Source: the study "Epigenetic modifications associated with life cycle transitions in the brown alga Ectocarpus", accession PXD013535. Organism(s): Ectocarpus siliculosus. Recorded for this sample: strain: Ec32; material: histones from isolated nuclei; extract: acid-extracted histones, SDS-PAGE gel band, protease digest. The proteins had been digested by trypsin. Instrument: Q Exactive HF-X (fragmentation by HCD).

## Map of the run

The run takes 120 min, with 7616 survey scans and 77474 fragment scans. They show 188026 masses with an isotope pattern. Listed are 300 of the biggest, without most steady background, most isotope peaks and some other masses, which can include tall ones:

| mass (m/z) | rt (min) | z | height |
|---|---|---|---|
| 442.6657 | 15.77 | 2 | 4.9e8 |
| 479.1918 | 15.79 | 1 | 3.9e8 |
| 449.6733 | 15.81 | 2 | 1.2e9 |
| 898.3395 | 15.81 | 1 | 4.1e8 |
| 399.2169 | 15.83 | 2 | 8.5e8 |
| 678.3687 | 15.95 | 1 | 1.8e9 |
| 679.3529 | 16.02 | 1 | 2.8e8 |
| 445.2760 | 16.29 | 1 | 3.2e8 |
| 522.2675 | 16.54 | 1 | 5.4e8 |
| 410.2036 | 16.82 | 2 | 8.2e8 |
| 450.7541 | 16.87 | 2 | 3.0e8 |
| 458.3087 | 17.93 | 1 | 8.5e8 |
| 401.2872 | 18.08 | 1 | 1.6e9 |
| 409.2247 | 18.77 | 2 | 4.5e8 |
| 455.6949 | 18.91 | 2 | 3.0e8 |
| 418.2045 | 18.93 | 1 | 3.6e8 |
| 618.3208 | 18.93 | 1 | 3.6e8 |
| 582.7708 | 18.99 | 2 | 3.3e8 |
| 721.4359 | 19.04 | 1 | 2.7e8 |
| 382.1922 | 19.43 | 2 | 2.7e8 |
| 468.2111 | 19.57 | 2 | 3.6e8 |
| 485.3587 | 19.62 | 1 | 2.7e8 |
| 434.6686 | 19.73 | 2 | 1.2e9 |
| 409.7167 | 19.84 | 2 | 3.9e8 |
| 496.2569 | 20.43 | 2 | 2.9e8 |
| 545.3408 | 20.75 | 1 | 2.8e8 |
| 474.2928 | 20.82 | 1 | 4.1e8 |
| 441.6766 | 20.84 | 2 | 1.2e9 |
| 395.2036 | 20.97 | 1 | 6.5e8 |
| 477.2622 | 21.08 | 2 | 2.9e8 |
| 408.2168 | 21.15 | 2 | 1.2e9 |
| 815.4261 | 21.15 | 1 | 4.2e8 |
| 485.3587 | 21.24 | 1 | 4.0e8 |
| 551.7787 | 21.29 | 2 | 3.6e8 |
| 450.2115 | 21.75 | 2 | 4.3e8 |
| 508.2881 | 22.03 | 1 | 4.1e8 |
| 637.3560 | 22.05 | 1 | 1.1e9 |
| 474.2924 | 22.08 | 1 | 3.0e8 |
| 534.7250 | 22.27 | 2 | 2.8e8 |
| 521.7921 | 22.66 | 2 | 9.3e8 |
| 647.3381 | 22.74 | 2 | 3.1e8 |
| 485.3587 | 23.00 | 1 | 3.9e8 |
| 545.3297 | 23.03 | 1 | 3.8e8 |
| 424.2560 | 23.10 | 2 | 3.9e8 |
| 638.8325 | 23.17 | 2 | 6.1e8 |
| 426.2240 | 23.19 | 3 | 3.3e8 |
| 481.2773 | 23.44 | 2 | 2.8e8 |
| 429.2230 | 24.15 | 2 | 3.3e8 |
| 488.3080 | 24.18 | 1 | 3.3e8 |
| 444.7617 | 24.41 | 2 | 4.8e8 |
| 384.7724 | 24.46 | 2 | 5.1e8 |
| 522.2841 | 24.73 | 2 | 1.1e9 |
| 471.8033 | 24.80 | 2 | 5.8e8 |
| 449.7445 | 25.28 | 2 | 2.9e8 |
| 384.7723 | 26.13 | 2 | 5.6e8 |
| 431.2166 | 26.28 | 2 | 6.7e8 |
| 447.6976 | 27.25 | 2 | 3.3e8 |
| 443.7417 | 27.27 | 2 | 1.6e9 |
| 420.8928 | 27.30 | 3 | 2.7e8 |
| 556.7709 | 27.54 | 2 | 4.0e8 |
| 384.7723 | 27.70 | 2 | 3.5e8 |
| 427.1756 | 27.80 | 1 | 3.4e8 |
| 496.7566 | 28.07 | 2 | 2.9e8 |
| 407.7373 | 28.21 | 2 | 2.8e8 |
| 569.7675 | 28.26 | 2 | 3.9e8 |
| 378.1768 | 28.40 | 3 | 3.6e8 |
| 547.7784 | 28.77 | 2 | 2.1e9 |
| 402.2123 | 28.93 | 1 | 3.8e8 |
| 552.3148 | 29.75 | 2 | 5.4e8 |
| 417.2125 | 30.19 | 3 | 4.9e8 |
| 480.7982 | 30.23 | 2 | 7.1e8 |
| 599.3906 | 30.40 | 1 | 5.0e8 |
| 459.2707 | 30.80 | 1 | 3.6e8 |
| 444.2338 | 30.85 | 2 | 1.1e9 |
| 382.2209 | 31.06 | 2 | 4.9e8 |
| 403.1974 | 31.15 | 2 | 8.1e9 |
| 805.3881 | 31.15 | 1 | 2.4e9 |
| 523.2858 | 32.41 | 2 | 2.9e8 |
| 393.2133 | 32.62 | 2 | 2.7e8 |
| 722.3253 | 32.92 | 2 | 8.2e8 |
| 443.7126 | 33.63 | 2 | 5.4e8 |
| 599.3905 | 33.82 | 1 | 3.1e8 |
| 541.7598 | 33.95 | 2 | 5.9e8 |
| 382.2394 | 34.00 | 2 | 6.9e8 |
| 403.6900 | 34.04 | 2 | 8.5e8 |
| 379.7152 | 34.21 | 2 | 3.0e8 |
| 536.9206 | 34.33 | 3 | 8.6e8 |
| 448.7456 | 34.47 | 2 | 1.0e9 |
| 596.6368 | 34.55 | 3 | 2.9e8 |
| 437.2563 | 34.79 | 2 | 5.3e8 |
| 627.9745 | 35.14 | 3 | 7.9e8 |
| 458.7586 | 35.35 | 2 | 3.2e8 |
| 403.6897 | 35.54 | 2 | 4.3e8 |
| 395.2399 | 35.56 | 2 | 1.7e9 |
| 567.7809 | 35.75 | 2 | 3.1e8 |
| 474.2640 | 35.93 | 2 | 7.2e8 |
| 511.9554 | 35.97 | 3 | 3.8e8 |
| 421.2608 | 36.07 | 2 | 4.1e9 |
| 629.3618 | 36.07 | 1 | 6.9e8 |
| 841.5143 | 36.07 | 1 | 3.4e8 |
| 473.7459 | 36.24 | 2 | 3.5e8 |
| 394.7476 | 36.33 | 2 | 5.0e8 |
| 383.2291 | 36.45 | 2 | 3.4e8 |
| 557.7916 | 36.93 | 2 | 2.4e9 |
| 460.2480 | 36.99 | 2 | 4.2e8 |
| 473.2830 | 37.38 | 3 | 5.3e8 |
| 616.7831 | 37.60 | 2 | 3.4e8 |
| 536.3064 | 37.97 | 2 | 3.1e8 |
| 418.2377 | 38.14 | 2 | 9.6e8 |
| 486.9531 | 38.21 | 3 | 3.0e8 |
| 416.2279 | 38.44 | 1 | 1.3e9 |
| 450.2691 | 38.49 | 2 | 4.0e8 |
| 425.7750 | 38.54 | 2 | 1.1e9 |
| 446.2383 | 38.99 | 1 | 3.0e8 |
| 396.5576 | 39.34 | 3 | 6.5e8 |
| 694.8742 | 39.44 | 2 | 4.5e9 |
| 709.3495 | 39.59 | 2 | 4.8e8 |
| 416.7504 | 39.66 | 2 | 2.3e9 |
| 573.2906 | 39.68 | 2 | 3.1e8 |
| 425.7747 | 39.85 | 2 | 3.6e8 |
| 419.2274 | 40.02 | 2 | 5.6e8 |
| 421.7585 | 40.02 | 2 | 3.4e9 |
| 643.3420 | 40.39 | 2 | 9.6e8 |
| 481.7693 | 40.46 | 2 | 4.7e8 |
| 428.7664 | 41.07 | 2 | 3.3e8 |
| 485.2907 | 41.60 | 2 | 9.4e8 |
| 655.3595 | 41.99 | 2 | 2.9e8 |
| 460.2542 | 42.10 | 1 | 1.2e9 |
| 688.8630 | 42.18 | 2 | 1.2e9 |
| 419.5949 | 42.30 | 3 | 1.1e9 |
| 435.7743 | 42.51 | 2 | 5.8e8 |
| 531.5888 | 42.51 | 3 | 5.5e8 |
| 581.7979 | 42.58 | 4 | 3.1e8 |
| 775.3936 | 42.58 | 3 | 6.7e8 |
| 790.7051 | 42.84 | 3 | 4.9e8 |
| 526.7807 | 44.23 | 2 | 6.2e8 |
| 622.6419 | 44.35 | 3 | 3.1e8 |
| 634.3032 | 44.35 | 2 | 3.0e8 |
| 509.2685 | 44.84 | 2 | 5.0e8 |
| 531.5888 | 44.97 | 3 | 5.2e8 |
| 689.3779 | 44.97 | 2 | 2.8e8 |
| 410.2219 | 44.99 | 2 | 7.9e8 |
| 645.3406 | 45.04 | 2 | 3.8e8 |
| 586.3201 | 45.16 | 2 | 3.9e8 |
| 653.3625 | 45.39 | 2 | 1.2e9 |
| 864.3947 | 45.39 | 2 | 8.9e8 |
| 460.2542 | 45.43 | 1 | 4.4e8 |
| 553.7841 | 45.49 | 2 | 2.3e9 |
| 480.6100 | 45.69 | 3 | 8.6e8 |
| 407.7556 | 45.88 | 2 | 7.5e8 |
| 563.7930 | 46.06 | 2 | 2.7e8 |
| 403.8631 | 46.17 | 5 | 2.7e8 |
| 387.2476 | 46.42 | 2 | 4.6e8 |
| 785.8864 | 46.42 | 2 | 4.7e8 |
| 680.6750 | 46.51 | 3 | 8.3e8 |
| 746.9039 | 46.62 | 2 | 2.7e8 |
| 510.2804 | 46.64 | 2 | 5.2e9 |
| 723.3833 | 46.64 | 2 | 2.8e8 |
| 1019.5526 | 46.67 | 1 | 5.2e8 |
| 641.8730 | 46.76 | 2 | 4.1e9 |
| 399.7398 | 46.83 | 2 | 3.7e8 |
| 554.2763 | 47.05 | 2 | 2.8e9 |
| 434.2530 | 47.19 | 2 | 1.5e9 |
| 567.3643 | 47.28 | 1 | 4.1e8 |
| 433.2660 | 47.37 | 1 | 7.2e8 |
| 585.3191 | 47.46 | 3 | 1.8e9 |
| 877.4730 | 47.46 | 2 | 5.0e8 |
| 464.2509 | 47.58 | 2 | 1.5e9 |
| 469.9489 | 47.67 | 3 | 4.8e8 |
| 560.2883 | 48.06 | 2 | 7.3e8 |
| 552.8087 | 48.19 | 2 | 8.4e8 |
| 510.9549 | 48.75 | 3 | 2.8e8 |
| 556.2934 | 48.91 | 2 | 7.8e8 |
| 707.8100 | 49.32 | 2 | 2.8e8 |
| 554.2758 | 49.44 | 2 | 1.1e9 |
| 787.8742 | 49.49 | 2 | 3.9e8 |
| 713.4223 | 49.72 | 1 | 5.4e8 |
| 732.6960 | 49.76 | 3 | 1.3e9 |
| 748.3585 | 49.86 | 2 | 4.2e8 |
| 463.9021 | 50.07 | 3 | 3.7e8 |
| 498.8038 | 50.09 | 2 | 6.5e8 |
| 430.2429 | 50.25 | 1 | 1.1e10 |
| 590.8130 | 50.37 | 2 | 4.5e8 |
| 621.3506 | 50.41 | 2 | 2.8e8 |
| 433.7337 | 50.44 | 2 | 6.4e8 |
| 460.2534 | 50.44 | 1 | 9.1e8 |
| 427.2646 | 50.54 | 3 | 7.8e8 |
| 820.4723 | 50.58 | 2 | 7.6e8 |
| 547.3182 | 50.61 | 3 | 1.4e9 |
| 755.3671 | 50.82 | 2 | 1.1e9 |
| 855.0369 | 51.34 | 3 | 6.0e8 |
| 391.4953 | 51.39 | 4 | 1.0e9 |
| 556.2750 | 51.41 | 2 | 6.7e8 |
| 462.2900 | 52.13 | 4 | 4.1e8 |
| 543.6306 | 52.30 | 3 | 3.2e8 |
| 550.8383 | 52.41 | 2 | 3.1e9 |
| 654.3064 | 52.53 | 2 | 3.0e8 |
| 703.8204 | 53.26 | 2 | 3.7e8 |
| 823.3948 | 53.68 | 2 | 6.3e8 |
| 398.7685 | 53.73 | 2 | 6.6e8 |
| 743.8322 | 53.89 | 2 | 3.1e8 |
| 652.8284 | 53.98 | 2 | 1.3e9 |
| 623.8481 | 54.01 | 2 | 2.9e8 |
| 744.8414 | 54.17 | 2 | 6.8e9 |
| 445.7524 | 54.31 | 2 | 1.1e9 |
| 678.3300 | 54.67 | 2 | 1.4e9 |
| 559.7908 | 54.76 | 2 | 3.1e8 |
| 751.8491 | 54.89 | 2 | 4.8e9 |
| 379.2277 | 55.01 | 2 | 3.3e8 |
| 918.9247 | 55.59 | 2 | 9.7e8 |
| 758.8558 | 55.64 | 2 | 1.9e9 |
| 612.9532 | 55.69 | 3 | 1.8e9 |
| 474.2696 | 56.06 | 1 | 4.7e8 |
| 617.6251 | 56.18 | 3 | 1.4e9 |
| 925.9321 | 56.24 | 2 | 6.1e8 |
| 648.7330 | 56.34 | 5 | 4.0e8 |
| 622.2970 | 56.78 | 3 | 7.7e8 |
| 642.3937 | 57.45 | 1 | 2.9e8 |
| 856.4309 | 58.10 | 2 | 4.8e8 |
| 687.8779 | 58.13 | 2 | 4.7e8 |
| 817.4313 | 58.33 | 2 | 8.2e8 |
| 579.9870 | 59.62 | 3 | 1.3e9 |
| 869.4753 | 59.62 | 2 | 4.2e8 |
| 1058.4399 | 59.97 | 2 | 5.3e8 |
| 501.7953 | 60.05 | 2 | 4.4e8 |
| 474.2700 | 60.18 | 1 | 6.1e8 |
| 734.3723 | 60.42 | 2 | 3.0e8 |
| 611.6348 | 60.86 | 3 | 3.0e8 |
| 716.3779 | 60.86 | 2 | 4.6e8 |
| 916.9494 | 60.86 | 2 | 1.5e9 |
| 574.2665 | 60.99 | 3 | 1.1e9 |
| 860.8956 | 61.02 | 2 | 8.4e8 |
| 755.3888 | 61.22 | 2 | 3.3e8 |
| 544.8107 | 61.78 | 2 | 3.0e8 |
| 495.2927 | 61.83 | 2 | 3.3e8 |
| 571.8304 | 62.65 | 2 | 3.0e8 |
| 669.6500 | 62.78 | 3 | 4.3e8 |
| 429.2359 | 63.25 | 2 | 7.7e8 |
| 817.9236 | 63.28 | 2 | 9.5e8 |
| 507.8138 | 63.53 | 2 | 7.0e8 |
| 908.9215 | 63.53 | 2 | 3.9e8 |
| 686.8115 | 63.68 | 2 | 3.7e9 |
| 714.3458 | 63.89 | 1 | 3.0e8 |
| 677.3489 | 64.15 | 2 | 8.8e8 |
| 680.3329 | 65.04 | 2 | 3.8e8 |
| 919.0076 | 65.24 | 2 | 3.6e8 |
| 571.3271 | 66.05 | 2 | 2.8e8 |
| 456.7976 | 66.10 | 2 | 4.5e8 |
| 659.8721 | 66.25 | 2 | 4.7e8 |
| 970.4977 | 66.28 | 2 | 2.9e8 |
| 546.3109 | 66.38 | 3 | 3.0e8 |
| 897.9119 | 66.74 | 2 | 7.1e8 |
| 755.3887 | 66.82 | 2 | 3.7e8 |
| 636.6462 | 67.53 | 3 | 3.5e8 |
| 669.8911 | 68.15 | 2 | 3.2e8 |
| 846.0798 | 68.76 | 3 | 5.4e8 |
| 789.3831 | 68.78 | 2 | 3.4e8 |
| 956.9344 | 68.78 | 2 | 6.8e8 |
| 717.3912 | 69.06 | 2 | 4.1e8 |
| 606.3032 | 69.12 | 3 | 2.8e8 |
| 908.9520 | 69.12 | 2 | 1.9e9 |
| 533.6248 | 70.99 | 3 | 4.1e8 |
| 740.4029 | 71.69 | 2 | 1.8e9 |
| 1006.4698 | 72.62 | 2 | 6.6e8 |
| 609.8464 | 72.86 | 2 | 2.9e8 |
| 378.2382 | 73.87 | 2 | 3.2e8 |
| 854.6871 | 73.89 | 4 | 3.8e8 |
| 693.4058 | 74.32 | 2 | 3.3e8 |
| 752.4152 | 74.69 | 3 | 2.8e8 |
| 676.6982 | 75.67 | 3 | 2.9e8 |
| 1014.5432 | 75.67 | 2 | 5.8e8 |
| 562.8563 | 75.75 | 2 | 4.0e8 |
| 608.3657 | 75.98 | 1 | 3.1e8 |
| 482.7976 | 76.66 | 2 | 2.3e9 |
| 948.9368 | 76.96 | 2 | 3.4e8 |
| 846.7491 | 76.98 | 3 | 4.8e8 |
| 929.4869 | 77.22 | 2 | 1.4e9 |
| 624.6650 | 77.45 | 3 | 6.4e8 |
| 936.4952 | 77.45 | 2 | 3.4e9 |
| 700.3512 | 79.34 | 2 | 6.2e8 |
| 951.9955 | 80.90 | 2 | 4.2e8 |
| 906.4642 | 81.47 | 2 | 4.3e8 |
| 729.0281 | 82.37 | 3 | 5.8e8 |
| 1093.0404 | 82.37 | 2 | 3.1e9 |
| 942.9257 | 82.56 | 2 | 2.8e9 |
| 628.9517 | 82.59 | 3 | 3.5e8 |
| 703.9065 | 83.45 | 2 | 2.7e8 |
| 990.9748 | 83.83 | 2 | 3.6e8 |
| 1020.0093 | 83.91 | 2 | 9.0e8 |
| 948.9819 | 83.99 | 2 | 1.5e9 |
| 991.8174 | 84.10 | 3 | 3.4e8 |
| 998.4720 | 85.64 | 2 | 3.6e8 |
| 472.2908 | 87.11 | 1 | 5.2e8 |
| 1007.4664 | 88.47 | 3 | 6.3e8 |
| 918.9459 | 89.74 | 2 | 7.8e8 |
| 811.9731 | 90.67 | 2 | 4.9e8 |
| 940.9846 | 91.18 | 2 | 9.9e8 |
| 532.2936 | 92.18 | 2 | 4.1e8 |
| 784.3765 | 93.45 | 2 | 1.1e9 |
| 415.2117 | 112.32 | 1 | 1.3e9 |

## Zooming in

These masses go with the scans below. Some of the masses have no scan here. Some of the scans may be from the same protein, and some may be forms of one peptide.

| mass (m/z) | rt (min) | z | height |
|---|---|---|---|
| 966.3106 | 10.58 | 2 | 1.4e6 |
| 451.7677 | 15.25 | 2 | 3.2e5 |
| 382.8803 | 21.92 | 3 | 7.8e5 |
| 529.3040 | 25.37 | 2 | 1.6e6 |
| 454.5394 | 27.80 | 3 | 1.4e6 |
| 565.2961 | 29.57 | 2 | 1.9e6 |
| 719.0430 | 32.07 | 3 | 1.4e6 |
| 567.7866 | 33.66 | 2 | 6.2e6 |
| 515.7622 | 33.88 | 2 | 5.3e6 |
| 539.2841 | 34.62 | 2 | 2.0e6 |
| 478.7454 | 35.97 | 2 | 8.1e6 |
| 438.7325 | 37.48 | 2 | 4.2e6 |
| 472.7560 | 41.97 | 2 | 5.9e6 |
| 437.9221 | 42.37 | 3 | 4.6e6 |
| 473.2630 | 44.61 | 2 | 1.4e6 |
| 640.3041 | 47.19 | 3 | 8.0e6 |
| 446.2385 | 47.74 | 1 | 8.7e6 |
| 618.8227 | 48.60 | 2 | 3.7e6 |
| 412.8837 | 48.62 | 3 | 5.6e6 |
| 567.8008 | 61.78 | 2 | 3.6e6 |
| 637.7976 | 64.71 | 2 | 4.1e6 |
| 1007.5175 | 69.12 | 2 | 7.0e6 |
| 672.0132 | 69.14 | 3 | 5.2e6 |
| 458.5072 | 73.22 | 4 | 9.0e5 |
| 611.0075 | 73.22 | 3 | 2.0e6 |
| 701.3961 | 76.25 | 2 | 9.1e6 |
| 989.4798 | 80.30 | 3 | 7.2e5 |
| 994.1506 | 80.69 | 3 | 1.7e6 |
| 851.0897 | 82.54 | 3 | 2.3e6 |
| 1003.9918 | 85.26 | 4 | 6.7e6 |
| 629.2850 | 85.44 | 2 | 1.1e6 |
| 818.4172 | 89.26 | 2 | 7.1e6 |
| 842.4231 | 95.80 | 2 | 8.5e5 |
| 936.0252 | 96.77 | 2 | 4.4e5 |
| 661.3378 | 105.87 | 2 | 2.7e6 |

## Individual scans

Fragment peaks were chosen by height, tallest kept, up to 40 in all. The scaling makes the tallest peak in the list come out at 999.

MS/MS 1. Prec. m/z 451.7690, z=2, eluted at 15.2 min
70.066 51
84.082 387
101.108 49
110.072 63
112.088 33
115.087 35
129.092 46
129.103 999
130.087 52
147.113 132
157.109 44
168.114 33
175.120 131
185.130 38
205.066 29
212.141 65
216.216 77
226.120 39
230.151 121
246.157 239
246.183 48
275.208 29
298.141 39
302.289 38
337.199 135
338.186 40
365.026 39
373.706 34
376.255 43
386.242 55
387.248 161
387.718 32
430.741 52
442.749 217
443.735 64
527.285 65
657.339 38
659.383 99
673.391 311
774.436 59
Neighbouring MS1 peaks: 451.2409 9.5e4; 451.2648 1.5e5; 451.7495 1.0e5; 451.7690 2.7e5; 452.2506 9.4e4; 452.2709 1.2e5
Peak labels: 147.113 y1 +K; 275.208 y2 +K; 376.255 y3 +T; 673.391 y6 +PAE; 337.199 y6(2+); 774.436 y7 +T; 387.718 y7(2+); 230.151 b2 +KT; 527.285 b5 +PAE; 129.103 y1-18; 130.087 y1-17; 212.141 b2-18; 101.108 a1; 298.141 int(PAE); 70.066 imm P; 84.082 imm K-17
Plausible peptides:
- KTPAETKK - 80%
- something else - 20%

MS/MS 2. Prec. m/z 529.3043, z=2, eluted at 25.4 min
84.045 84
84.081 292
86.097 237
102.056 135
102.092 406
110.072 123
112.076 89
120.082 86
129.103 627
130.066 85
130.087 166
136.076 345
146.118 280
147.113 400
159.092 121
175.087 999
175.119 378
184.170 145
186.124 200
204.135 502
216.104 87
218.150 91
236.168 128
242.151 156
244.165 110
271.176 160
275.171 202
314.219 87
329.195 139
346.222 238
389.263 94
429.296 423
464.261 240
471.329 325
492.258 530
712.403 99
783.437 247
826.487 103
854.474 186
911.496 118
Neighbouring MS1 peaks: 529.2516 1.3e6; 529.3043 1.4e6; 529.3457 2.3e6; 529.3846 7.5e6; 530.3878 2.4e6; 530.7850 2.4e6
Peak labels: 147.113 y1 +K; 204.135 y2 +G; 275.171 y3 +A; 712.403 b6; 783.437 b7 +A; 854.474 b8 +A; 911.496 b9 +G; 129.103 y1-18; 130.087 y1-17; 186.124 y2-18; 826.487 y8-17; 84.081 imm K-17; 86.097 imm L/I
Plausible peptides:
- DVRDILAAGK - 70%
- LREELAAAGK - 10%
- something else - 20%
More than one sequence is compatible with the scan.

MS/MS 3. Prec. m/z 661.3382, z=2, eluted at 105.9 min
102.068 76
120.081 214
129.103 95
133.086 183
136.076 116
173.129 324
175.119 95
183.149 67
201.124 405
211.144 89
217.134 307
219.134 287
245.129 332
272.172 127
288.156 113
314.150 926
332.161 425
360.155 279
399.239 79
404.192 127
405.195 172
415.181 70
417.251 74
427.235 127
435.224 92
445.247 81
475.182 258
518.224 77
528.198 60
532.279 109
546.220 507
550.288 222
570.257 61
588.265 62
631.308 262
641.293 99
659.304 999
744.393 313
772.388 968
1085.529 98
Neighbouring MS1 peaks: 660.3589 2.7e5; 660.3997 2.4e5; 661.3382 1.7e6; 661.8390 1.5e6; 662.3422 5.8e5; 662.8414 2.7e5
Peak labels: 219.134 y2 +LS; 550.288 y5 +PFS; 211.144 b2 +IP; 588.265 b5 +FDD; 659.304 b6 +A; 772.388 b7 +I; 201.124 y2-18; 288.156 y3-18; 435.224 y4-18; 532.279 y5-18; 570.257 b5-18; 641.293 b6-18; 1085.529 b10-18; 183.149 a2; 631.308 a6; 744.393 a7; 217.134 int(PF-28); 245.129 int(PF); 314.150 int(PFS-18); 332.161 int(PFS); 360.155 int(PFD); 415.181 int(DDAI); 445.247 int(IPFS); 475.182 int(PFDD); 546.220 int(PFDDA); 120.081 imm F
Plausible peptides:
- IPFDDAIPFSLS - 90%

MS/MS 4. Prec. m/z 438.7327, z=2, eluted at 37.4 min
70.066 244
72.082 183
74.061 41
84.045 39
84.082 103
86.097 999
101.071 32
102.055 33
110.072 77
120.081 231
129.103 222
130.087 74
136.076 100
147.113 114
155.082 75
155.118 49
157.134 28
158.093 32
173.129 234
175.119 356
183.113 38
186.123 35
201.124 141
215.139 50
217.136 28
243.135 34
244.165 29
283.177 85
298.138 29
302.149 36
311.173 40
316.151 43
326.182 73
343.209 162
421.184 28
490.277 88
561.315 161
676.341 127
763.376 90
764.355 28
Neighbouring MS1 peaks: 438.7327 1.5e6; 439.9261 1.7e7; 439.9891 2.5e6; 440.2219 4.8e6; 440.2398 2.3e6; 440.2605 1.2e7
Peak labels: 175.119 y1 +R; 343.209 y3 +PA; 490.277 y4 +F; 561.315 y5 +A; 676.341 y6 +D; 763.376 y7 +S; 201.124 b2 +LS; 316.151 b3 +D; 158.093 y1-17; 326.182 y3-17; 183.113 b2-18; 298.138 b3-18; 173.129 a2; 70.066 imm P; 86.097 imm L/I; 120.081 imm F
Plausible peptides:
- LSDAFPAR - 99%

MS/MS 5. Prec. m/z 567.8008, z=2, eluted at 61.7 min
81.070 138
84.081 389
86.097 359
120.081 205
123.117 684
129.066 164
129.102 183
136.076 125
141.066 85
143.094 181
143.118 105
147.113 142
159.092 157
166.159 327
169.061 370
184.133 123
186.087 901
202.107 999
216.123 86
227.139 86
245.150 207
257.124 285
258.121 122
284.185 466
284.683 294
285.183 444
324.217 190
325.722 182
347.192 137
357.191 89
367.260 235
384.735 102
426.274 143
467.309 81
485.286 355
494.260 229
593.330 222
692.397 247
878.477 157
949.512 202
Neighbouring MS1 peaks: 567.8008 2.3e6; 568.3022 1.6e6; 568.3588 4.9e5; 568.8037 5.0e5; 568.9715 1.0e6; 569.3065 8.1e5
Peak labels: 147.113 y1 +K; 347.192 y3 +AE; 494.260 y4 +F; 593.330 y5 +V; 692.397 y6 +V; 878.477 y7 +W; 949.512 y8 +A; 186.087 b2 +GQ; 257.124 b3 +A; 129.102 y1-18; 169.061 b2-17; 357.191 int(AWV); 84.081 imm K-17; 120.081 imm F; 159.092 imm W
Plausible peptides:
- GQAWVVFAEK - 99%

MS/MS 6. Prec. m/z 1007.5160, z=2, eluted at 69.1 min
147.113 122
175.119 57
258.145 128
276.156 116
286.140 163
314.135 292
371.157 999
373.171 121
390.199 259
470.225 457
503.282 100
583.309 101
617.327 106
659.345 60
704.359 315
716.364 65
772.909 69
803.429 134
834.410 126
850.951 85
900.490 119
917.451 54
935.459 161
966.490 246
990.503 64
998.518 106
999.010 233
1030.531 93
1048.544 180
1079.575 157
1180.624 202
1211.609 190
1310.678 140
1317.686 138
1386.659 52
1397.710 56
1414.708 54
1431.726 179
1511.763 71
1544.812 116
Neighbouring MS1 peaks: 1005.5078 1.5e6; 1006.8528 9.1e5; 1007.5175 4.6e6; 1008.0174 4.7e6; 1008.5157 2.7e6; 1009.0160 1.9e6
Peak labels: 147.113 y1 +K; 276.156 y2 +E; 390.199 y3 +N; 503.282 y4 +L; 617.327 y5 +N; 704.359 y6 +S; 803.429 y7 +V; 966.490 y8 +Y; 1079.575 y9 +I; 1180.624 y10 +T; 1317.686 y11 +H; 659.345 y11(2+); 1431.726 y12 +N; 716.364 y12(2+); 1544.812 y13 +I; 772.909 y13(2+); 850.951 y15(2+) +GV; 900.490 y16(2+) +V; 314.135 b3 +[Acetyl]-GDV; 371.157 b4 +G; 470.225 b5 +V; 583.309 b6 +I; 834.410 b8 +NH; 935.459 b9 +T; 1048.544 b10 +I; 1211.609 b11 +Y; 1310.678 b12 +V; 1397.710 b13 +S; 1511.763 b14 +N; 258.145 y2-18; 373.171 y3-17; 1414.708 y12-17; 917.451 b9-18; 1030.531 b10-18; 286.140 a3; 998.518 precursor-18(2+); 999.010 precursor-17(2+)
Plausible peptides:
- [Acetyl]-GDVGVINHTIYVSNLNEK - 99%

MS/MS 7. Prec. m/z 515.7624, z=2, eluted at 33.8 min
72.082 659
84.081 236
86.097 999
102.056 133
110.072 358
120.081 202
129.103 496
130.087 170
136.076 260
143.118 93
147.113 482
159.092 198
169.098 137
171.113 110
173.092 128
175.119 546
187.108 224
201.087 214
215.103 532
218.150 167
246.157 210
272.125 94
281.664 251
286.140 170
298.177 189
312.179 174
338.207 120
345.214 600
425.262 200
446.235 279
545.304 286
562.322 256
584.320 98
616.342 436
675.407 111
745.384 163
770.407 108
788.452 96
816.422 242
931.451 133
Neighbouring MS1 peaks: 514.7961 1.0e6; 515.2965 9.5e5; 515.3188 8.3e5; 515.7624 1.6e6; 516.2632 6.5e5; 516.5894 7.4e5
Peak labels: 175.119 y1 +R; 246.157 y2 +A; 446.235 y4 +AE; 545.304 y5 +V; 616.342 y6 +A; 745.384 y7 +E; 816.422 y8 +A; 931.451 y9 +D; 215.103 b2 +VD; 286.140 b3 +A; 187.108 a2; 272.125 int(AEA); 72.082 imm V; 102.056 imm E
Plausible peptides:
- VDAEAVAEAR - 99%

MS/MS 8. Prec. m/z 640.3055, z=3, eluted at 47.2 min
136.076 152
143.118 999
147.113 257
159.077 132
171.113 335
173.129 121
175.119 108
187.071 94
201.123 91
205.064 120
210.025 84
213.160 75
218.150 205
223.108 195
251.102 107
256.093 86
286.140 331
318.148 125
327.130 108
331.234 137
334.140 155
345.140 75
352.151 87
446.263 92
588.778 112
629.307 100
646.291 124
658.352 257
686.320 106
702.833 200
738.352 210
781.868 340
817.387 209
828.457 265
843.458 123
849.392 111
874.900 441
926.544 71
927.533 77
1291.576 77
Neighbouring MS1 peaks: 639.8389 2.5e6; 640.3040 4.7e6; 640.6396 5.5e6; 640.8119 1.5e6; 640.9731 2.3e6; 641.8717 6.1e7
Peak labels: 175.119 y1 +R; 738.352 y14(2+); 874.900 y17(2+) +GTD; 171.113 b2 +IG; 143.118 a2
Plausible peptides:
- IGGTDHDGGQVHAALGEER - 30%
- something else - 70%

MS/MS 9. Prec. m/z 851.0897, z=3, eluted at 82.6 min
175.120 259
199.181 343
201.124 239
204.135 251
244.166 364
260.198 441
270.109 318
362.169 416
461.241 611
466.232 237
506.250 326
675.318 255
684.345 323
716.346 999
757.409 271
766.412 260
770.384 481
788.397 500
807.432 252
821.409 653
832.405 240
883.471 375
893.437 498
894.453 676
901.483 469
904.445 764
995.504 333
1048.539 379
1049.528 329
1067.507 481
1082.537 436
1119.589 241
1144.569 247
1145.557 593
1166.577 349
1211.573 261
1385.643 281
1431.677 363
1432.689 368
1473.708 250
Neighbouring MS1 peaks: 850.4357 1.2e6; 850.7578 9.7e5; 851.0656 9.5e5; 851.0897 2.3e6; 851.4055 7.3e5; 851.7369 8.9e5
Peak labels: 260.198 y2 +LK; 821.409 y7; 1431.677 y14; 716.346 y14(2+); 788.397 b9; 901.483 b10 +I; 1048.539 b11 +F; 1119.589 b12 +A; 757.409 y7-64; 1144.569 y11-18; 1145.557 y11-17; 684.345 y14-64(2+); 770.384 b9-18; 883.471 b10-18; 270.109 int(PGD); 1432.689 y14 isotope
Plausible peptides:
- LPAAYGGASIFAPGDNGGIAEM[Oxidation]VDLK isolated at M+1 - 60%
- something else - 40%

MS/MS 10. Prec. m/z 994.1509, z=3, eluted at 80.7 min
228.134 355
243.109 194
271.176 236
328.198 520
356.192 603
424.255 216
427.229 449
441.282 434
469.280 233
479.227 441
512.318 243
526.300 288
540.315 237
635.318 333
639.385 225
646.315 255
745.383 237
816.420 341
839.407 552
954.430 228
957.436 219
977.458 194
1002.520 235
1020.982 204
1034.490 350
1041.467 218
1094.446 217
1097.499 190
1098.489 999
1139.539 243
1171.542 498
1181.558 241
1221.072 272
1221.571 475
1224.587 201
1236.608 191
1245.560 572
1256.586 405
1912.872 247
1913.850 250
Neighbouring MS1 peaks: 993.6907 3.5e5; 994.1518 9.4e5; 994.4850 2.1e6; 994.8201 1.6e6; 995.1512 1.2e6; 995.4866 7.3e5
Peak labels: 479.227 y4; 635.318 y6 +GV; 839.407 y8 +GF; 954.430 y9 +D; 1041.467 y10 +S; 1098.489 y11 +G; 1245.560 y12 +F; 1912.872 y18; 1020.982 y19(2+) +K; 1171.542 y21(2+) +WD; 1221.072 y22(2+) +V; 1256.586 y23(2+) +A; 228.134 b3 +IGG; 356.192 b5 +AG; 469.280 b6 +L; 540.315 b7 +A; 639.385 b8 +V; 1034.490 y11-64; 1181.558 y12-64; 1139.539 y21-64(2+); 1224.587 y23-64(2+); 328.198 a5; 441.282 a6; 512.318 a7; 243.109 int(GGAG); 1221.571 y22(2+) isotope
Plausible peptides:
- IGGAGLAVWDKPEC[Propionamide]GPLFGSDGFGVGM[Oxidation]QK - 70%
- something else - 30%

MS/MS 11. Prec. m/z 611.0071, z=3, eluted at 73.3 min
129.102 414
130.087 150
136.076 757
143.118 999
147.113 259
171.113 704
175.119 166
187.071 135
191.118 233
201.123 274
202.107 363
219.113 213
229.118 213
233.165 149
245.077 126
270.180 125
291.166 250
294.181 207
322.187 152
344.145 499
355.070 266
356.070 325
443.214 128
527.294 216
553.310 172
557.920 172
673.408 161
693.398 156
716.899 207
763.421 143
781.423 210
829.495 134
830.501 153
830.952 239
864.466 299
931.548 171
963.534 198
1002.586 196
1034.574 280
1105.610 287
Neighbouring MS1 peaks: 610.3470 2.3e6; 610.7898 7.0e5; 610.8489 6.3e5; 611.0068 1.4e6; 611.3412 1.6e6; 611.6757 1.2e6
Peak labels: 147.113 y1 +K; 291.166 y3 +SG; 527.294 y5 +HV; 763.421 y7 +HV; 864.466 y8 +T; 963.534 y9 +V; 1034.574 y10 +A; 1105.610 y11 +A; 553.310 y11(2+); 716.899 y14(2+) +DVL; 781.423 y15(2+) +E; 830.952 y16(2+) +V; 171.113 b2 +AV; 270.180 b3 +V; 129.102 y1-18; 130.087 y1-17; 143.118 a2; 201.123 int(VT); 229.118 int(VE); 245.077 int(ED); 344.145 int(VED); 443.214 int(VVED)
Plausible peptides:
- AVVEDVLAAVTHVHVSGK - 99%

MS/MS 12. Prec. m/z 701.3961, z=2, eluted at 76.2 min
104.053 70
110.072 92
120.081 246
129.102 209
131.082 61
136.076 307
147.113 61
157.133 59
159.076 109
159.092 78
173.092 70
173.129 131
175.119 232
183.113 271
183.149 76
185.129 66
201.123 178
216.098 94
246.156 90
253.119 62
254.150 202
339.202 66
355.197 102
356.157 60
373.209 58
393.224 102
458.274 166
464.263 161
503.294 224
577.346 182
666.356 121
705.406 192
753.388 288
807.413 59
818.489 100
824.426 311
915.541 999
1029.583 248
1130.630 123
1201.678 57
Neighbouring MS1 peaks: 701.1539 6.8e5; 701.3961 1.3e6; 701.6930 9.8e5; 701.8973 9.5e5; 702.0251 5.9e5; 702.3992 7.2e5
Peak labels: 175.119 y1 +R; 246.156 y2 +A; 393.224 y3 +F; 464.263 y4 +A; 577.346 y5 +L; 705.406 y6 +Q; 818.489 y7 +L; 915.541 y8 +P; 458.274 y8(2+); 1029.583 y9 +N; 1130.630 y10 +T; 1201.678 y11 +A; 201.123 b2 +LS; 373.209 b4 +AT; 183.113 b2-18; 254.150 b3-18; 355.197 b4-18; 173.129 a2; 131.082 int(SA-28); 157.133 int(LA-28); 159.076 int(SA); 173.092 int(AT); 185.129 int(LA); 216.098 int(TN); 339.202 int(PLQ); 120.081 imm F
Plausible peptides:
- LSATNPLQLAFAR - 99%
Probably mixed in: YKDGVMLAADTLASYGSLAR, charge 3, m/z 701.36; its peaks: 503.294 y5; 666.356 y6; 753.388 y7; 824.426 y8

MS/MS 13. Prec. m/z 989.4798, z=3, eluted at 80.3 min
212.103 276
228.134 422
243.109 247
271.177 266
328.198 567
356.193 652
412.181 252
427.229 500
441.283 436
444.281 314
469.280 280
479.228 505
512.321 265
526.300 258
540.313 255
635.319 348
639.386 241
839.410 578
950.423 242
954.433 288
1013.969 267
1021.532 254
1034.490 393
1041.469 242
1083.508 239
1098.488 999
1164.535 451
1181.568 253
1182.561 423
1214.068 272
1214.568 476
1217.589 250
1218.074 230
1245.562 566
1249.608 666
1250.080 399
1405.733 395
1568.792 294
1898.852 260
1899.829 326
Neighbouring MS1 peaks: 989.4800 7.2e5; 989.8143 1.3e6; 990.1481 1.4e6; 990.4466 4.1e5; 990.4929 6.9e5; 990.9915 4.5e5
Peak labels: 479.228 y4; 635.319 y6 +GV; 839.410 y8 +GF; 954.433 y9 +D; 1041.469 y10 +S; 1098.488 y11 +G; 1245.562 y12 +F; 1898.852 y18; 1013.969 y19(2+) +K; 1164.535 y21(2+) +WD; 1214.068 y22(2+) +V; 228.134 b3 +IGG; 356.193 b5 +AG; 469.280 b6 +L; 540.313 b7 +A; 639.386 b8 +V; 1034.490 y11-64; 1181.568 y12-64; 328.198 a5; 441.283 a6; 512.321 a7; 243.109 int(GGAG); 1214.568 y22(2+) isotope
Plausible peptides:
- IGGAGLAVWDKPEC[Carbamidomethyl]GPLFGSDGFGVGM[Oxidation]QK - 99%

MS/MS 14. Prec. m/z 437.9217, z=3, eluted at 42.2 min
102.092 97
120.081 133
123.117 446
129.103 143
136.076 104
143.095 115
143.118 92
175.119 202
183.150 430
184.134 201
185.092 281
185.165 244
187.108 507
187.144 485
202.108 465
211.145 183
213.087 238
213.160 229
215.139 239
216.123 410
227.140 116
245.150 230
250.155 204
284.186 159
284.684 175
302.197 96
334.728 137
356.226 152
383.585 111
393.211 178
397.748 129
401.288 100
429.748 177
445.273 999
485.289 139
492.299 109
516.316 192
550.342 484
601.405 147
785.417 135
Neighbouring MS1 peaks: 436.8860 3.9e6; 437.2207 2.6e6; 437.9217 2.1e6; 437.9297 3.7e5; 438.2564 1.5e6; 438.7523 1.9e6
Peak labels: 175.119 y1 +R; 445.273 y8(2+); 550.342 y10(2+) +PL; 213.087 b2 +PD; 185.092 a2
Plausible peptides:
- PDPLPPVARPPR - 35%
- something else - 65%

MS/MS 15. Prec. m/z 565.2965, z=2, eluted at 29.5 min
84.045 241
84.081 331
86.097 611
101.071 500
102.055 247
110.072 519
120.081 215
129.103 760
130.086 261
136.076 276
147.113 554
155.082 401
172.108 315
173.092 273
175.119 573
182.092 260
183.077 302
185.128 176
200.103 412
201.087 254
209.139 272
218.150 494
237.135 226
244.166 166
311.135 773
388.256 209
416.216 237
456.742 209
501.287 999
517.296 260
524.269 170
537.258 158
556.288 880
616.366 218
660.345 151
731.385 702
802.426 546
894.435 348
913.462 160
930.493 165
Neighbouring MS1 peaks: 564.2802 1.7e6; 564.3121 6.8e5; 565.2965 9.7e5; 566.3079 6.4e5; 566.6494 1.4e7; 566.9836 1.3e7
Peak labels: 147.113 y1 +K; 218.150 y2 +A; 388.256 y4 +AV; 517.296 y5 +E; 616.366 y6 +V; 802.426 y8 +AD; 930.493 y9 +Q; 200.103 b2 +QA; 129.103 y1-18; 130.086 y1-17; 913.462 y9-17; 456.742 y9-18(2+); 182.092 b2-18; 183.077 b2-17; 311.135 b3-17; 894.435 b9-18; 101.071 a1; 172.108 a2; 556.288 precursor-18(2+); 173.092 int(EA-28); 201.087 int(EA); 84.045 imm E-18; 84.081 imm K-17; 102.055 imm E
Plausible peptides:
- QAQADVEAVAK - 99%

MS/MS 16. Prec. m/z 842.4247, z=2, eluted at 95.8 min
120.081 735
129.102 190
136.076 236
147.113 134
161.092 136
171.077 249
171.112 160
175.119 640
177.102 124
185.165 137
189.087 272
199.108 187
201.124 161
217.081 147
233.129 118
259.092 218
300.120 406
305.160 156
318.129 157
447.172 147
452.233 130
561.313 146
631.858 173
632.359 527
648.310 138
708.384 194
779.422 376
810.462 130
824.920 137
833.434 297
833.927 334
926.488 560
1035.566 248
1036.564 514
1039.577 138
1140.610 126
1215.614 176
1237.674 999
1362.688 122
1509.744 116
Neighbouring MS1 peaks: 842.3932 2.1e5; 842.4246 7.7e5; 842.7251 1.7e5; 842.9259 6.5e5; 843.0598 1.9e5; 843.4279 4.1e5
Peak labels: 175.119 y1 +R; 561.313 y4 +SLW; 708.384 y5 +F; 779.422 y6 +A; 926.488 y7 +F; 1039.577 y8 +L; 1140.610 y9 +T; 1237.674 y10 +P; 189.087 b2 +TS; 318.129 b3 +E; 447.172 b4 +E; 171.077 b2-18; 300.120 b3-18; 161.092 a2; 171.112 int(PT-28); 199.108 int(PT); 201.124 int(SL); 217.081 int(SE); 259.092 int(EE); 120.081 imm F
Plausible peptides:
- TSEEPTLFAFSLWR - 99%

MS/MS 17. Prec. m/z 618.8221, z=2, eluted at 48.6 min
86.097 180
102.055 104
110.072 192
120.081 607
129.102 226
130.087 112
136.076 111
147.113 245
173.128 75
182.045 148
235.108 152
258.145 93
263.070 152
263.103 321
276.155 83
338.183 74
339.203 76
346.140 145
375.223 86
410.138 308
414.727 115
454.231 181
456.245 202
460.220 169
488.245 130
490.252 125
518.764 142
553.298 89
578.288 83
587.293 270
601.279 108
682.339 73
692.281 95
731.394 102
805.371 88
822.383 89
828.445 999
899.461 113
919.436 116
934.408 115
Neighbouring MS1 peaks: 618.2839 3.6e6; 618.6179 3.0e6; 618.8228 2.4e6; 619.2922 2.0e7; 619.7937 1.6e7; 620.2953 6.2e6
Peak labels: 147.113 y1 +K; 899.461 y8; 518.764 y9(2+) +H; 338.183 b3 +SLH; 129.102 y1-18; 130.087 y1-17; 173.128 a2; 86.097 imm L/I; 110.072 imm H; 120.081 imm F
Plausible peptides:
- SLHSVFSQFGK - 90%
Probably mixed in: FDM[Oxidation]PLQDVEK, charge 2, m/z 619.29; its peaks: 263.103 b2; 276.155 y2; 375.223 y3; 410.138 b3; 490.252 y4; 731.394 y6; 828.445 y7

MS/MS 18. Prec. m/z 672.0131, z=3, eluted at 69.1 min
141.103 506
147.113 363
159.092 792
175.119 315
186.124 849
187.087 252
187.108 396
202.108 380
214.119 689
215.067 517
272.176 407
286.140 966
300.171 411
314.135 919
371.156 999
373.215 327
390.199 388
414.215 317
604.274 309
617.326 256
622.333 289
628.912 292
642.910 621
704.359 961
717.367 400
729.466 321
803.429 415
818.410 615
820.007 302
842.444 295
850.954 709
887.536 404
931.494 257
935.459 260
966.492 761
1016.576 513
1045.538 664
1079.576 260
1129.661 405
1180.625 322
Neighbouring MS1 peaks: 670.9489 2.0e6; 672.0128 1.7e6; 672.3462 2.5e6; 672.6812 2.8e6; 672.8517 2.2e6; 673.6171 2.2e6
The same neutral mass as scan 6, in a different charge state and at about the same time. The peaks in common include that scan's y3, y5, y6, y7, y8, y9, y10 and y15(2+).
Peak labels: 147.113 y1 +K; 390.199 y3 +NE; 617.326 y5 +NL; 704.359 y6 +S; 803.429 y7 +V; 966.492 y8 +Y; 1079.576 y9 +I; 1180.625 y10 +T; 850.954 y15(2+); 215.067 b2 +[Acetyl]-GD; 314.135 b3 +V; 371.156 b4 +G; 935.459 b9; 187.087 y3-17(2+); 842.444 y15-17(2+); 286.140 a3; 187.108 int(VS)
Plausible peptides:
- [Acetyl]-GDVGVINHTIYVSNLNEK - 99%

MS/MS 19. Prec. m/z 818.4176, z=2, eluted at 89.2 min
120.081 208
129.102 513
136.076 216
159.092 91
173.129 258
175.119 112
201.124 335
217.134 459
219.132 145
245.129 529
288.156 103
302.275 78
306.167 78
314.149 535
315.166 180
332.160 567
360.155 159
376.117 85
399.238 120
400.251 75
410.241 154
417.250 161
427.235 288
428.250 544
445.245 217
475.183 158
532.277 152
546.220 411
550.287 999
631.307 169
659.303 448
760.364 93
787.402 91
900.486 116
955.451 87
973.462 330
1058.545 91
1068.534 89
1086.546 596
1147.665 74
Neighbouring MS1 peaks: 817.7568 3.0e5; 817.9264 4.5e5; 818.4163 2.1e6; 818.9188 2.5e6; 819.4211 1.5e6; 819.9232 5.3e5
Against scan 3, the neutral mass is about 314.16 Da heavier. Recurring here: that scan's y2 and y5. Moved by the same mass: that scan's b6 to 973.462 (b9 here), b7 to 1086.546 (b10 here).
Peak labels: 219.132 y2 +LS; 306.167 y3 +S; 550.287 y5 +PF; 315.166 b3 +GEK; 428.250 b4 +I; 787.402 b7 +PFD; 973.462 b9 +DA; 1086.546 b10 +I; 201.124 y2-18; 288.156 y3-18; 532.277 y5-18; 410.241 b4-18; 955.451 b9-18; 1068.534 b10-18; 1058.545 a10; 217.134 int(PF-28); 245.129 int(PF); 314.149 int(PFS-18); 332.160 int(PFS); 360.155 int(PFD); 445.245 int(IPFS); 475.183 int(PFDD); 546.220 int(PFDDA); 659.303 int(PFDDAI); 120.081 imm F
Plausible peptides:
- GEKIPFDDAIPFSLS - 99%

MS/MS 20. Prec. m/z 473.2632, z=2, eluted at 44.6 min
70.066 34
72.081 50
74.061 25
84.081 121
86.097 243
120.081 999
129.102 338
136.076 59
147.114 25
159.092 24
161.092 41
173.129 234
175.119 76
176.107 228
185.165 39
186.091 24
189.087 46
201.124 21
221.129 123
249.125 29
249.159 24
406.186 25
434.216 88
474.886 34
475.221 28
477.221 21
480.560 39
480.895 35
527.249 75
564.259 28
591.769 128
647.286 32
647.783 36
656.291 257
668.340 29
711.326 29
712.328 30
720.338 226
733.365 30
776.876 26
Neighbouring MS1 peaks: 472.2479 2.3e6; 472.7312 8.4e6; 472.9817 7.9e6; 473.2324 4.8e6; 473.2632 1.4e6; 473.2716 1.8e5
Peak labels: 175.119 y1 +R; 406.186 y3 +AC[Carbamidomethyl]; 733.365 y6 +DIV; 185.165 a2; 72.081 imm V; 86.097 imm L/I
Plausible peptides:
- IVDIVAC[Carbamidomethyl]R - 90%

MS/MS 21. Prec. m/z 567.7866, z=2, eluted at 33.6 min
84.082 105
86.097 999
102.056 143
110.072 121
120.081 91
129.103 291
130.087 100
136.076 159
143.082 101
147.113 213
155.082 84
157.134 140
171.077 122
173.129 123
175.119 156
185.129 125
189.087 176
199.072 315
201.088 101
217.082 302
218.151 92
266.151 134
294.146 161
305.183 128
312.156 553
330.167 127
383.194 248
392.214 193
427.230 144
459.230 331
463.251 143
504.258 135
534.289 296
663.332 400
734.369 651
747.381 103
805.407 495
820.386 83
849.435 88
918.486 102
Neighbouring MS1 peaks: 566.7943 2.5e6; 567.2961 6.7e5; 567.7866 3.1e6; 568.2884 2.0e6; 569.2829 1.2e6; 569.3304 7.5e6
Peak labels: 147.113 y1 +K; 218.151 y2 +A; 305.183 y3 +S; 392.214 y4 +S; 463.251 y5 +A; 534.289 y6 +A; 663.332 y7 +E; 734.369 y8 +A; 805.407 y9 +A; 918.486 y10 +L; 217.082 b2 +ES; 330.167 b3 +L; 129.103 y1-18; 130.087 y1-17; 199.072 b2-18; 312.156 b3-18; 383.194 b4-18; 102.056 a1; 189.087 a2; 143.082 int(AA); 157.134 int(LA-28); 185.129 int(LA); 201.088 int(AE); 84.082 imm K-17; 86.097 imm L/I
Plausible peptides:
- ESLAAEAASSAK - 99%

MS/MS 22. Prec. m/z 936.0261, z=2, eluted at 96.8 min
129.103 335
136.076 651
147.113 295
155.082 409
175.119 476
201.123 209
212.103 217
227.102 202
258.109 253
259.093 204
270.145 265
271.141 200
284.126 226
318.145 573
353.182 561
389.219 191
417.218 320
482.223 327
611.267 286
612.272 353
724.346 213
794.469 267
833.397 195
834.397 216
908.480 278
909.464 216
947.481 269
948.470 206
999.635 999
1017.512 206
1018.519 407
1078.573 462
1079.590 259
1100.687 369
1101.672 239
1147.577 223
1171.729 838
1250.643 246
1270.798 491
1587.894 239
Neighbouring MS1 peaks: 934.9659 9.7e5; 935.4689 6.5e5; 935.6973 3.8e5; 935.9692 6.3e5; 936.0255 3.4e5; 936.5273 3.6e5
Peak labels: 175.119 y1 +R; 999.635 y9; 1100.687 y10 +T; 1171.729 y11 +A; 1270.798 y12 +V; 794.469 y15(2+) +PGY; 155.082 b2 +GP; 284.126 b3 +E; 270.145 int(ATP); 318.145 int(PGY); 136.076 imm Y
Plausible peptides:
- GPEPGYVATPIIFLAVAR - 90%

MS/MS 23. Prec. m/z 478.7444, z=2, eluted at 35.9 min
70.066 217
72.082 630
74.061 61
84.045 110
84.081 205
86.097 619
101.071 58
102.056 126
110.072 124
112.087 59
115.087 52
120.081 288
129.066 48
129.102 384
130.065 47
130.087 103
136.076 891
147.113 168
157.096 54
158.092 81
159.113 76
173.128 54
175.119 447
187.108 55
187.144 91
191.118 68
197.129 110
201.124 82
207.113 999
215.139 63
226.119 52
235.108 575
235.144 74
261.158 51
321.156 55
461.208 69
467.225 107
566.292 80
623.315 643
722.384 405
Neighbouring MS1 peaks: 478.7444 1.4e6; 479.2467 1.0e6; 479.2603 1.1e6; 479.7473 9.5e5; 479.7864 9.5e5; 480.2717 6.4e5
Peak labels: 175.119 y1 +R; 467.225 y3 +YE; 566.292 y4 +V; 623.315 y5 +G; 722.384 y6 +V; 235.108 b2 +AY; 158.092 y1-17; 207.113 a2; 129.102 int(VG-28); 157.096 int(VG); 72.082 imm V; 84.045 imm E-18; 102.056 imm E; 112.087 imm R-17; 136.076 imm Y
Plausible peptides:
- AYVGVYER - 90%

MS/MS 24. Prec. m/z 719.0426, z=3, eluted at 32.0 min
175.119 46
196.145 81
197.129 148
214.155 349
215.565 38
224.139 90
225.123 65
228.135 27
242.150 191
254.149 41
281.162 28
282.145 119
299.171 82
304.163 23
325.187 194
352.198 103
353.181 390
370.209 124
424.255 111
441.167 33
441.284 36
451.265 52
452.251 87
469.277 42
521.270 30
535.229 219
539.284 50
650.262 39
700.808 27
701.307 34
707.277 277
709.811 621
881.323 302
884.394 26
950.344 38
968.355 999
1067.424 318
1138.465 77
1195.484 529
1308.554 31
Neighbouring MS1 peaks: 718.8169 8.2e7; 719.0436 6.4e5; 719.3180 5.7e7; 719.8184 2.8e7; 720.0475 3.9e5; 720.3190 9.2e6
Peak labels: no assignments
Plausible peptides: unknown

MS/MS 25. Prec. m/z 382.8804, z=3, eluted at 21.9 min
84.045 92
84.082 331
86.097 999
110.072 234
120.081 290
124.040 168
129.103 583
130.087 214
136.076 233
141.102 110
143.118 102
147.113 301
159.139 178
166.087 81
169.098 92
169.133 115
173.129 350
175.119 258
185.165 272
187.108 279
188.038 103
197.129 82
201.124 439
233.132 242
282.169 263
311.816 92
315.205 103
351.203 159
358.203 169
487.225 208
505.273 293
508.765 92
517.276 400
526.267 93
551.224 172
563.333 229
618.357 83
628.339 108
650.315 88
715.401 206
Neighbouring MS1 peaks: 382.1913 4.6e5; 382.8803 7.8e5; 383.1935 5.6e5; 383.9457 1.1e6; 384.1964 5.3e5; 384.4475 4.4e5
Peak labels: 147.113 y1 +K; 315.205 y3 +PA; 517.276 y9(2+); 129.103 y1-18; 130.087 y1-17; 201.124 y2-17; 508.765 y9-17(2+); 197.129 b2-18; 84.082 imm K-17; 86.097 imm L/I; 136.076 imm Y
Plausible peptides:
- ITRYPNSPAK - 70%
- something else - 30%

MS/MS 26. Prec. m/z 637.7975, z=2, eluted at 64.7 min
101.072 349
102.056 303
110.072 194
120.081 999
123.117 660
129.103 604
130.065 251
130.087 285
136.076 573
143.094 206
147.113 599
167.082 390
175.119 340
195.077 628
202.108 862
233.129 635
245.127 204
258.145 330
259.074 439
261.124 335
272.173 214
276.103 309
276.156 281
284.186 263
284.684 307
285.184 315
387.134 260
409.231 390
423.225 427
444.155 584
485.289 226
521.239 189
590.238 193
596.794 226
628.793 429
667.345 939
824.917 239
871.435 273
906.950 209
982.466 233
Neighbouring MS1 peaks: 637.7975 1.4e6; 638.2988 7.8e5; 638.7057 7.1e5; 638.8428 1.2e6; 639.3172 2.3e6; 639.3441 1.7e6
Peak labels: 147.113 y1 +K; 276.156 y2 +E; 423.225 y3 +F; 667.345 y5 +PF; 871.435 y7 +GF; 276.103 b2 +QM[Oxidation]; 129.103 y1-18; 130.087 y1-17; 258.145 y2-18; 982.466 y8-17; 259.074 b2-17; 387.134 b3-17; 444.155 b4-17; 590.238 b5-18; 101.072 a1; 628.793 precursor-18(2+); 245.127 int(FP); 521.239 int(PFFE); 102.056 imm E; 120.081 imm F
Plausible peptides:
- QM[Oxidation]QGFPFFEK - 99%

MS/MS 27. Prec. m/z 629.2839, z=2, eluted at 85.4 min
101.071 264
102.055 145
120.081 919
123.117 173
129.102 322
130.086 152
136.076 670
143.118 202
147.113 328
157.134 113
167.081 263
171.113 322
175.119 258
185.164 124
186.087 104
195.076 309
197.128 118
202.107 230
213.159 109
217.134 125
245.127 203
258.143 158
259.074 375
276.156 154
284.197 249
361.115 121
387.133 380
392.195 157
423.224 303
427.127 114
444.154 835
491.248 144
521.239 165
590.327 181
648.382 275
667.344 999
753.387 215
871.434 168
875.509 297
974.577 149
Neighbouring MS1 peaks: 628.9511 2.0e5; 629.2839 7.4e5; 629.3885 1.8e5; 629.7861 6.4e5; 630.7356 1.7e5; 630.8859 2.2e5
Compared with scan 26, this peptide measures about 17.03 Da lighter. Recurring here: that scan's y1, y2, y3, y5 and y7. Moved by the same mass: that scan's b2 to 259.074.
Peak labels: 147.113 y1 +K; 276.156 y2 +E; 423.224 y3 +F; 667.344 y5 +PF; 871.434 y7 +GF; 259.074 b2 +[Gln->pyro-Glu]-QM[Oxidation]; 387.133 b3 +Q; 444.154 b4 +G; 129.102 y1-18; 130.086 y1-17; 258.143 y2-18; 491.248 y8-18(2+); 195.076 b2-64; 427.127 b4-17; 186.087 int(QG); 217.134 int(FP-28); 245.127 int(FP); 392.195 int(FPF); 521.239 int(PFFE); 101.071 imm Q; 102.055 imm E; 120.081 imm F
Plausible peptides:
- [Gln->pyro-Glu]-QM[Oxidation]QGFPFFEK - 99%
Probably mixed in: AVLVNIFGGIVR, charge 2, m/z 629.39; its peaks: 171.113 b2; 175.119 y1; 284.197 b3; 648.382 y6; 875.509 y8; 974.577 y9

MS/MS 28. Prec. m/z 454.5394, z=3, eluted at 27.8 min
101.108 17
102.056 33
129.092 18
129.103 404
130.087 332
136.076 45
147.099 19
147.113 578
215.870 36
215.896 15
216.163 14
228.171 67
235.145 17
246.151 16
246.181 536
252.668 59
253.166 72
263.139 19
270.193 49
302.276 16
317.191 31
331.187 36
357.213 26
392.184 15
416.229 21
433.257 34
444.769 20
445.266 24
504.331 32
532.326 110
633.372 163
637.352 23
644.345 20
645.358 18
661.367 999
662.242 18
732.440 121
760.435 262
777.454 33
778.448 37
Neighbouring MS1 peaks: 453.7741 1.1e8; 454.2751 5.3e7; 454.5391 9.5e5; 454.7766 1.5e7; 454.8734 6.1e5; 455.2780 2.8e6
Peak labels: no assignments
Plausible peptides: no peptide assigned
Several fragments fit a peptide of similar m/z: LRYVEVK, charge 2, m/z 453.77; its peaks: 147.113 y1; 246.181 y2; 270.193 b2; 433.257 b3; 532.326 b4; 637.352 y5; 661.367 b5; 760.435 b6

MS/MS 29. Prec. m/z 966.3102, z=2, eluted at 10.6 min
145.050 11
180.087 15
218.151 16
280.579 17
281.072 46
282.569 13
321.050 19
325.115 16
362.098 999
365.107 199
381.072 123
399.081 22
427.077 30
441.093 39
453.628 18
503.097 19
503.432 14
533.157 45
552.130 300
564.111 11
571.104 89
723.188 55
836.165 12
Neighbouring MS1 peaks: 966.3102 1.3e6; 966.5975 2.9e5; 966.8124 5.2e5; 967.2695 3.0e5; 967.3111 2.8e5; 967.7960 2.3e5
Peak labels: no assignments
Plausible peptides: no reliable match

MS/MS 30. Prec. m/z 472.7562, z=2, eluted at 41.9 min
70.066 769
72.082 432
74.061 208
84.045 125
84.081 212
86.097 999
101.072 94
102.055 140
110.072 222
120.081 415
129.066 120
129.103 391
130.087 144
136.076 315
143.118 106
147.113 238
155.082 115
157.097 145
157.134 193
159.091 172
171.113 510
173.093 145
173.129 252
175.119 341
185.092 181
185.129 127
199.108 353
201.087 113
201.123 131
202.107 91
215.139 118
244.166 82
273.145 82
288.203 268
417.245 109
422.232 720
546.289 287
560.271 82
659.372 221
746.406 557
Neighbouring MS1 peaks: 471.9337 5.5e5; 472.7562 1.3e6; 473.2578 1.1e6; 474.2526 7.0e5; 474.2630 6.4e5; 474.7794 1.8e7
Peak labels: 175.119 y1 +R; 288.203 y2 +I; 417.245 y3 +E; 546.289 y4 +E; 659.372 y5 +L; 746.406 y6 +S; 422.232 y7(2+) +P; 199.108 b2 +TP; 74.061 a1; 171.113 a2; 157.097 int(PS-28); 173.129 int(SL-28); 185.092 int(PS); 201.123 int(SL); 70.066 imm P; 84.045 imm E-18; 86.097 imm L/I; 102.055 imm E
Plausible peptides:
- TPSLEEIR - 99%

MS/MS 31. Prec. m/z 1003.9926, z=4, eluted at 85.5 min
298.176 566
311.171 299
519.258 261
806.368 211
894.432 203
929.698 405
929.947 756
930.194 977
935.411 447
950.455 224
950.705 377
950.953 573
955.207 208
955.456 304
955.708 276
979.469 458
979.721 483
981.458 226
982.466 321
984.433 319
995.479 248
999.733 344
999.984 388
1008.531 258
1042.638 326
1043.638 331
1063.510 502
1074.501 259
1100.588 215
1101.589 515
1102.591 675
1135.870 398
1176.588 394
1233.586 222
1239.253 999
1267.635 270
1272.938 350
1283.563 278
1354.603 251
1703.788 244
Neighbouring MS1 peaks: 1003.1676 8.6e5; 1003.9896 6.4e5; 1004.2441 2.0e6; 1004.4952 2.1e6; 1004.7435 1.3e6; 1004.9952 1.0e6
Peak labels: no assignments
Plausible peptides: none found

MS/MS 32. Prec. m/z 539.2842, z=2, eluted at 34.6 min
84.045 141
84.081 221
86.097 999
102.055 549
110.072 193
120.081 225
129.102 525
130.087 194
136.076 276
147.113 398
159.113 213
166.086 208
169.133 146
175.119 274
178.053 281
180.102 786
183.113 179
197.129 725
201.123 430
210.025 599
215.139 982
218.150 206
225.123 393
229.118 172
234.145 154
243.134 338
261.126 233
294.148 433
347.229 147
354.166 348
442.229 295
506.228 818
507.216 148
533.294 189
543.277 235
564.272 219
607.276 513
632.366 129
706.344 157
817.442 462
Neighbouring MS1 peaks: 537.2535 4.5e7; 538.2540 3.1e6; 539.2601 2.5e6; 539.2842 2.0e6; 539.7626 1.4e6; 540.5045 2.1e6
Peak labels: 147.113 y1 +K; 234.145 y2 +S; 347.229 y3 +L; 533.294 y5 +AD; 632.366 y6 +V; 817.442 y8 +GQ; 261.126 b2 +LM[Oxidation]; 129.102 y1-18; 130.087 y1-17; 197.129 b2-64; 84.045 imm Q-17; 84.081 imm K-17; 86.097 imm L/I
Plausible peptides:
- LM[Oxidation]GQVADLSK - 99%

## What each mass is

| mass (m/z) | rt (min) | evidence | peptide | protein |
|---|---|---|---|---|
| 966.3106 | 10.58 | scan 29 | not assigned | - |
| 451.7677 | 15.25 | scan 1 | KTPAETKK (uncertain) | Uncharacterized protein (D7FLN9), if the peptide is right |
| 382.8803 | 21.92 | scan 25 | ITRYPNSPAK (uncertain) | Uncharacterized protein (D7FLN9), if the peptide is right |
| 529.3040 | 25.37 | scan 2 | DVRDILAAGK (uncertain) | - |
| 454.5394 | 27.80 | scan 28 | not assigned | - |
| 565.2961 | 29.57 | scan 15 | QAQADVEAVAK | Uncharacterized protein (D7FLN9) |
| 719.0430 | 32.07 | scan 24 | not assigned | - |
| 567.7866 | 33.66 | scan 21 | ESLAAEAASSAK | Uncharacterized protein (D7FLN9) |
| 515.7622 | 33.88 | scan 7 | VDAEAVAEAR | Uncharacterized protein (D7FLN9) |
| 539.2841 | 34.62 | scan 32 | LM[Oxidation]GQVADLSK | Uncharacterized protein (D7FLN9) |
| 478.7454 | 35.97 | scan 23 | AYVGVYER | TLDc domain-containing protein (D8LBZ9) |
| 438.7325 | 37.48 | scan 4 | LSDAFPAR | Uncharacterized protein (D7FLN9) |
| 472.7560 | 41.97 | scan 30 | TPSLEEIR | Uncharacterized protein (D7FLN9) |
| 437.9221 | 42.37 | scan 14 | PDPLPPVARPPR (only a guess) | Uncharacterized protein (D7FLN9), if the peptide is right |
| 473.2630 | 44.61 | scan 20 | IVDIVAC[Carbamidomethyl]R | RNA binding / nucleic acid binding (D7FNU9) |
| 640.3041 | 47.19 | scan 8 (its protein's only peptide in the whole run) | IGGTDHDGGQVHAALGEER (only a guess) | WD repeat-containing protein 60 (D7FXE1), if the peptide is right (rests on one peptide) |
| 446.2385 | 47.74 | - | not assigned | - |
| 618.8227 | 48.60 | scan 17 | SLHSVFSQFGK | RNA binding / nucleic acid binding (D7FNU9) |
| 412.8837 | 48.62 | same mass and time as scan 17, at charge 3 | SLHSVFSQFGK | RNA binding / nucleic acid binding (D7FNU9) |
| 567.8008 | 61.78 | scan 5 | GQAWVVFAEK | RNA binding / nucleic acid binding (D7FNU9) |
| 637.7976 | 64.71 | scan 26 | QM[Oxidation]QGFPFFEK | RNA binding / nucleic acid binding (D7FNU9) |
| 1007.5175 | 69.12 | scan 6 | [Acetyl]-GDVGVINHTIYVSNLNEK | RNA binding / nucleic acid binding (D7FNU9) |
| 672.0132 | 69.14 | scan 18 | [Acetyl]-GDVGVINHTIYVSNLNEK | RNA binding / nucleic acid binding (D7FNU9) |
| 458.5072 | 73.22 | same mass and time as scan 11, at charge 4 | AVVEDVLAAVTHVHVSGK | 5'-nucleotidase (D7FVN9) |
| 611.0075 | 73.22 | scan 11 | AVVEDVLAAVTHVHVSGK | 5'-nucleotidase (D7FVN9) |
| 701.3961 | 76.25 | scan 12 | LSATNPLQLAFAR | RNA binding / nucleic acid binding (D7FNU9) |
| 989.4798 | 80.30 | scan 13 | IGGAGLAVWDKPEC[Carbamidomethyl]GPLFGSDGFGVGM[Oxidation]QK | TLDc domain-containing protein (D8LBZ9) |
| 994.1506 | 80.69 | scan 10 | IGGAGLAVWDKPEC[Propionamide]GPLFGSDGFGVGM[Oxidation]QK (uncertain) | TLDc domain-containing protein (D8LBZ9), if the peptide is right |
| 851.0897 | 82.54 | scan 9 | LPAAYGGASIFAPGDNGGIAEM[Oxidation]VDLK isolated at M+1 (uncertain) | TLDc domain-containing protein (D8LBZ9), if the peptide is right |
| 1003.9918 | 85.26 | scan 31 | not assigned | - |
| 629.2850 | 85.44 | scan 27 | [Gln->pyro-Glu]-QM[Oxidation]QGFPFFEK | RNA binding / nucleic acid binding (D7FNU9) |
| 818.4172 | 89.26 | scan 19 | GEKIPFDDAIPFSLS | TLDc domain-containing protein (D8LBZ9) |
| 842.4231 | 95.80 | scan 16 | TSEEPTLFAFSLWR | 5'-nucleotidase (D7FVN9) |
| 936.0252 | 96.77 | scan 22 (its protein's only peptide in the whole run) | GPEPGYVATPIIFLAVAR | SDH (rests on one peptide) |
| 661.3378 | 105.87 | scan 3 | IPFDDAIPFSLS | TLDc domain-containing protein (D8LBZ9) |

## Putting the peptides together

- Scans 3, 13, 19 and 23: 4 peptides of TLDc domain-containing protein (Esi_0010_0088, D8LBZ9). These scans cover residues 229-257 and 300-322 of its 322 residues. Scans 9 and 10 may belong here too.
- Scans 4, 7, 15, 21, 30 and 32: 6 peptides of Uncharacterized protein (Esi_0016_0182, D7FLN9). These scans cover residues 74-83, 87-97, 176-193 and 234-253 of its 621 residues. Scans 1, 14 and 25 may belong here too.
- Scans 5, 6, 12, 17, 18, 20, 26 and 27: 6 peptides of RNA binding / nucleic acid binding (Esi_0180_0039, D7FNU9). These scans cover residues 2-19, 28-46, 52-61, 70-79 and 238-250 of its 252 residues.
- Scans 11 and 16: 2 peptides of 5'-nucleotidase (Esi_0297_0017, D7FVN9). These scans cover residues 303-320 and 559-572 of its 638 residues.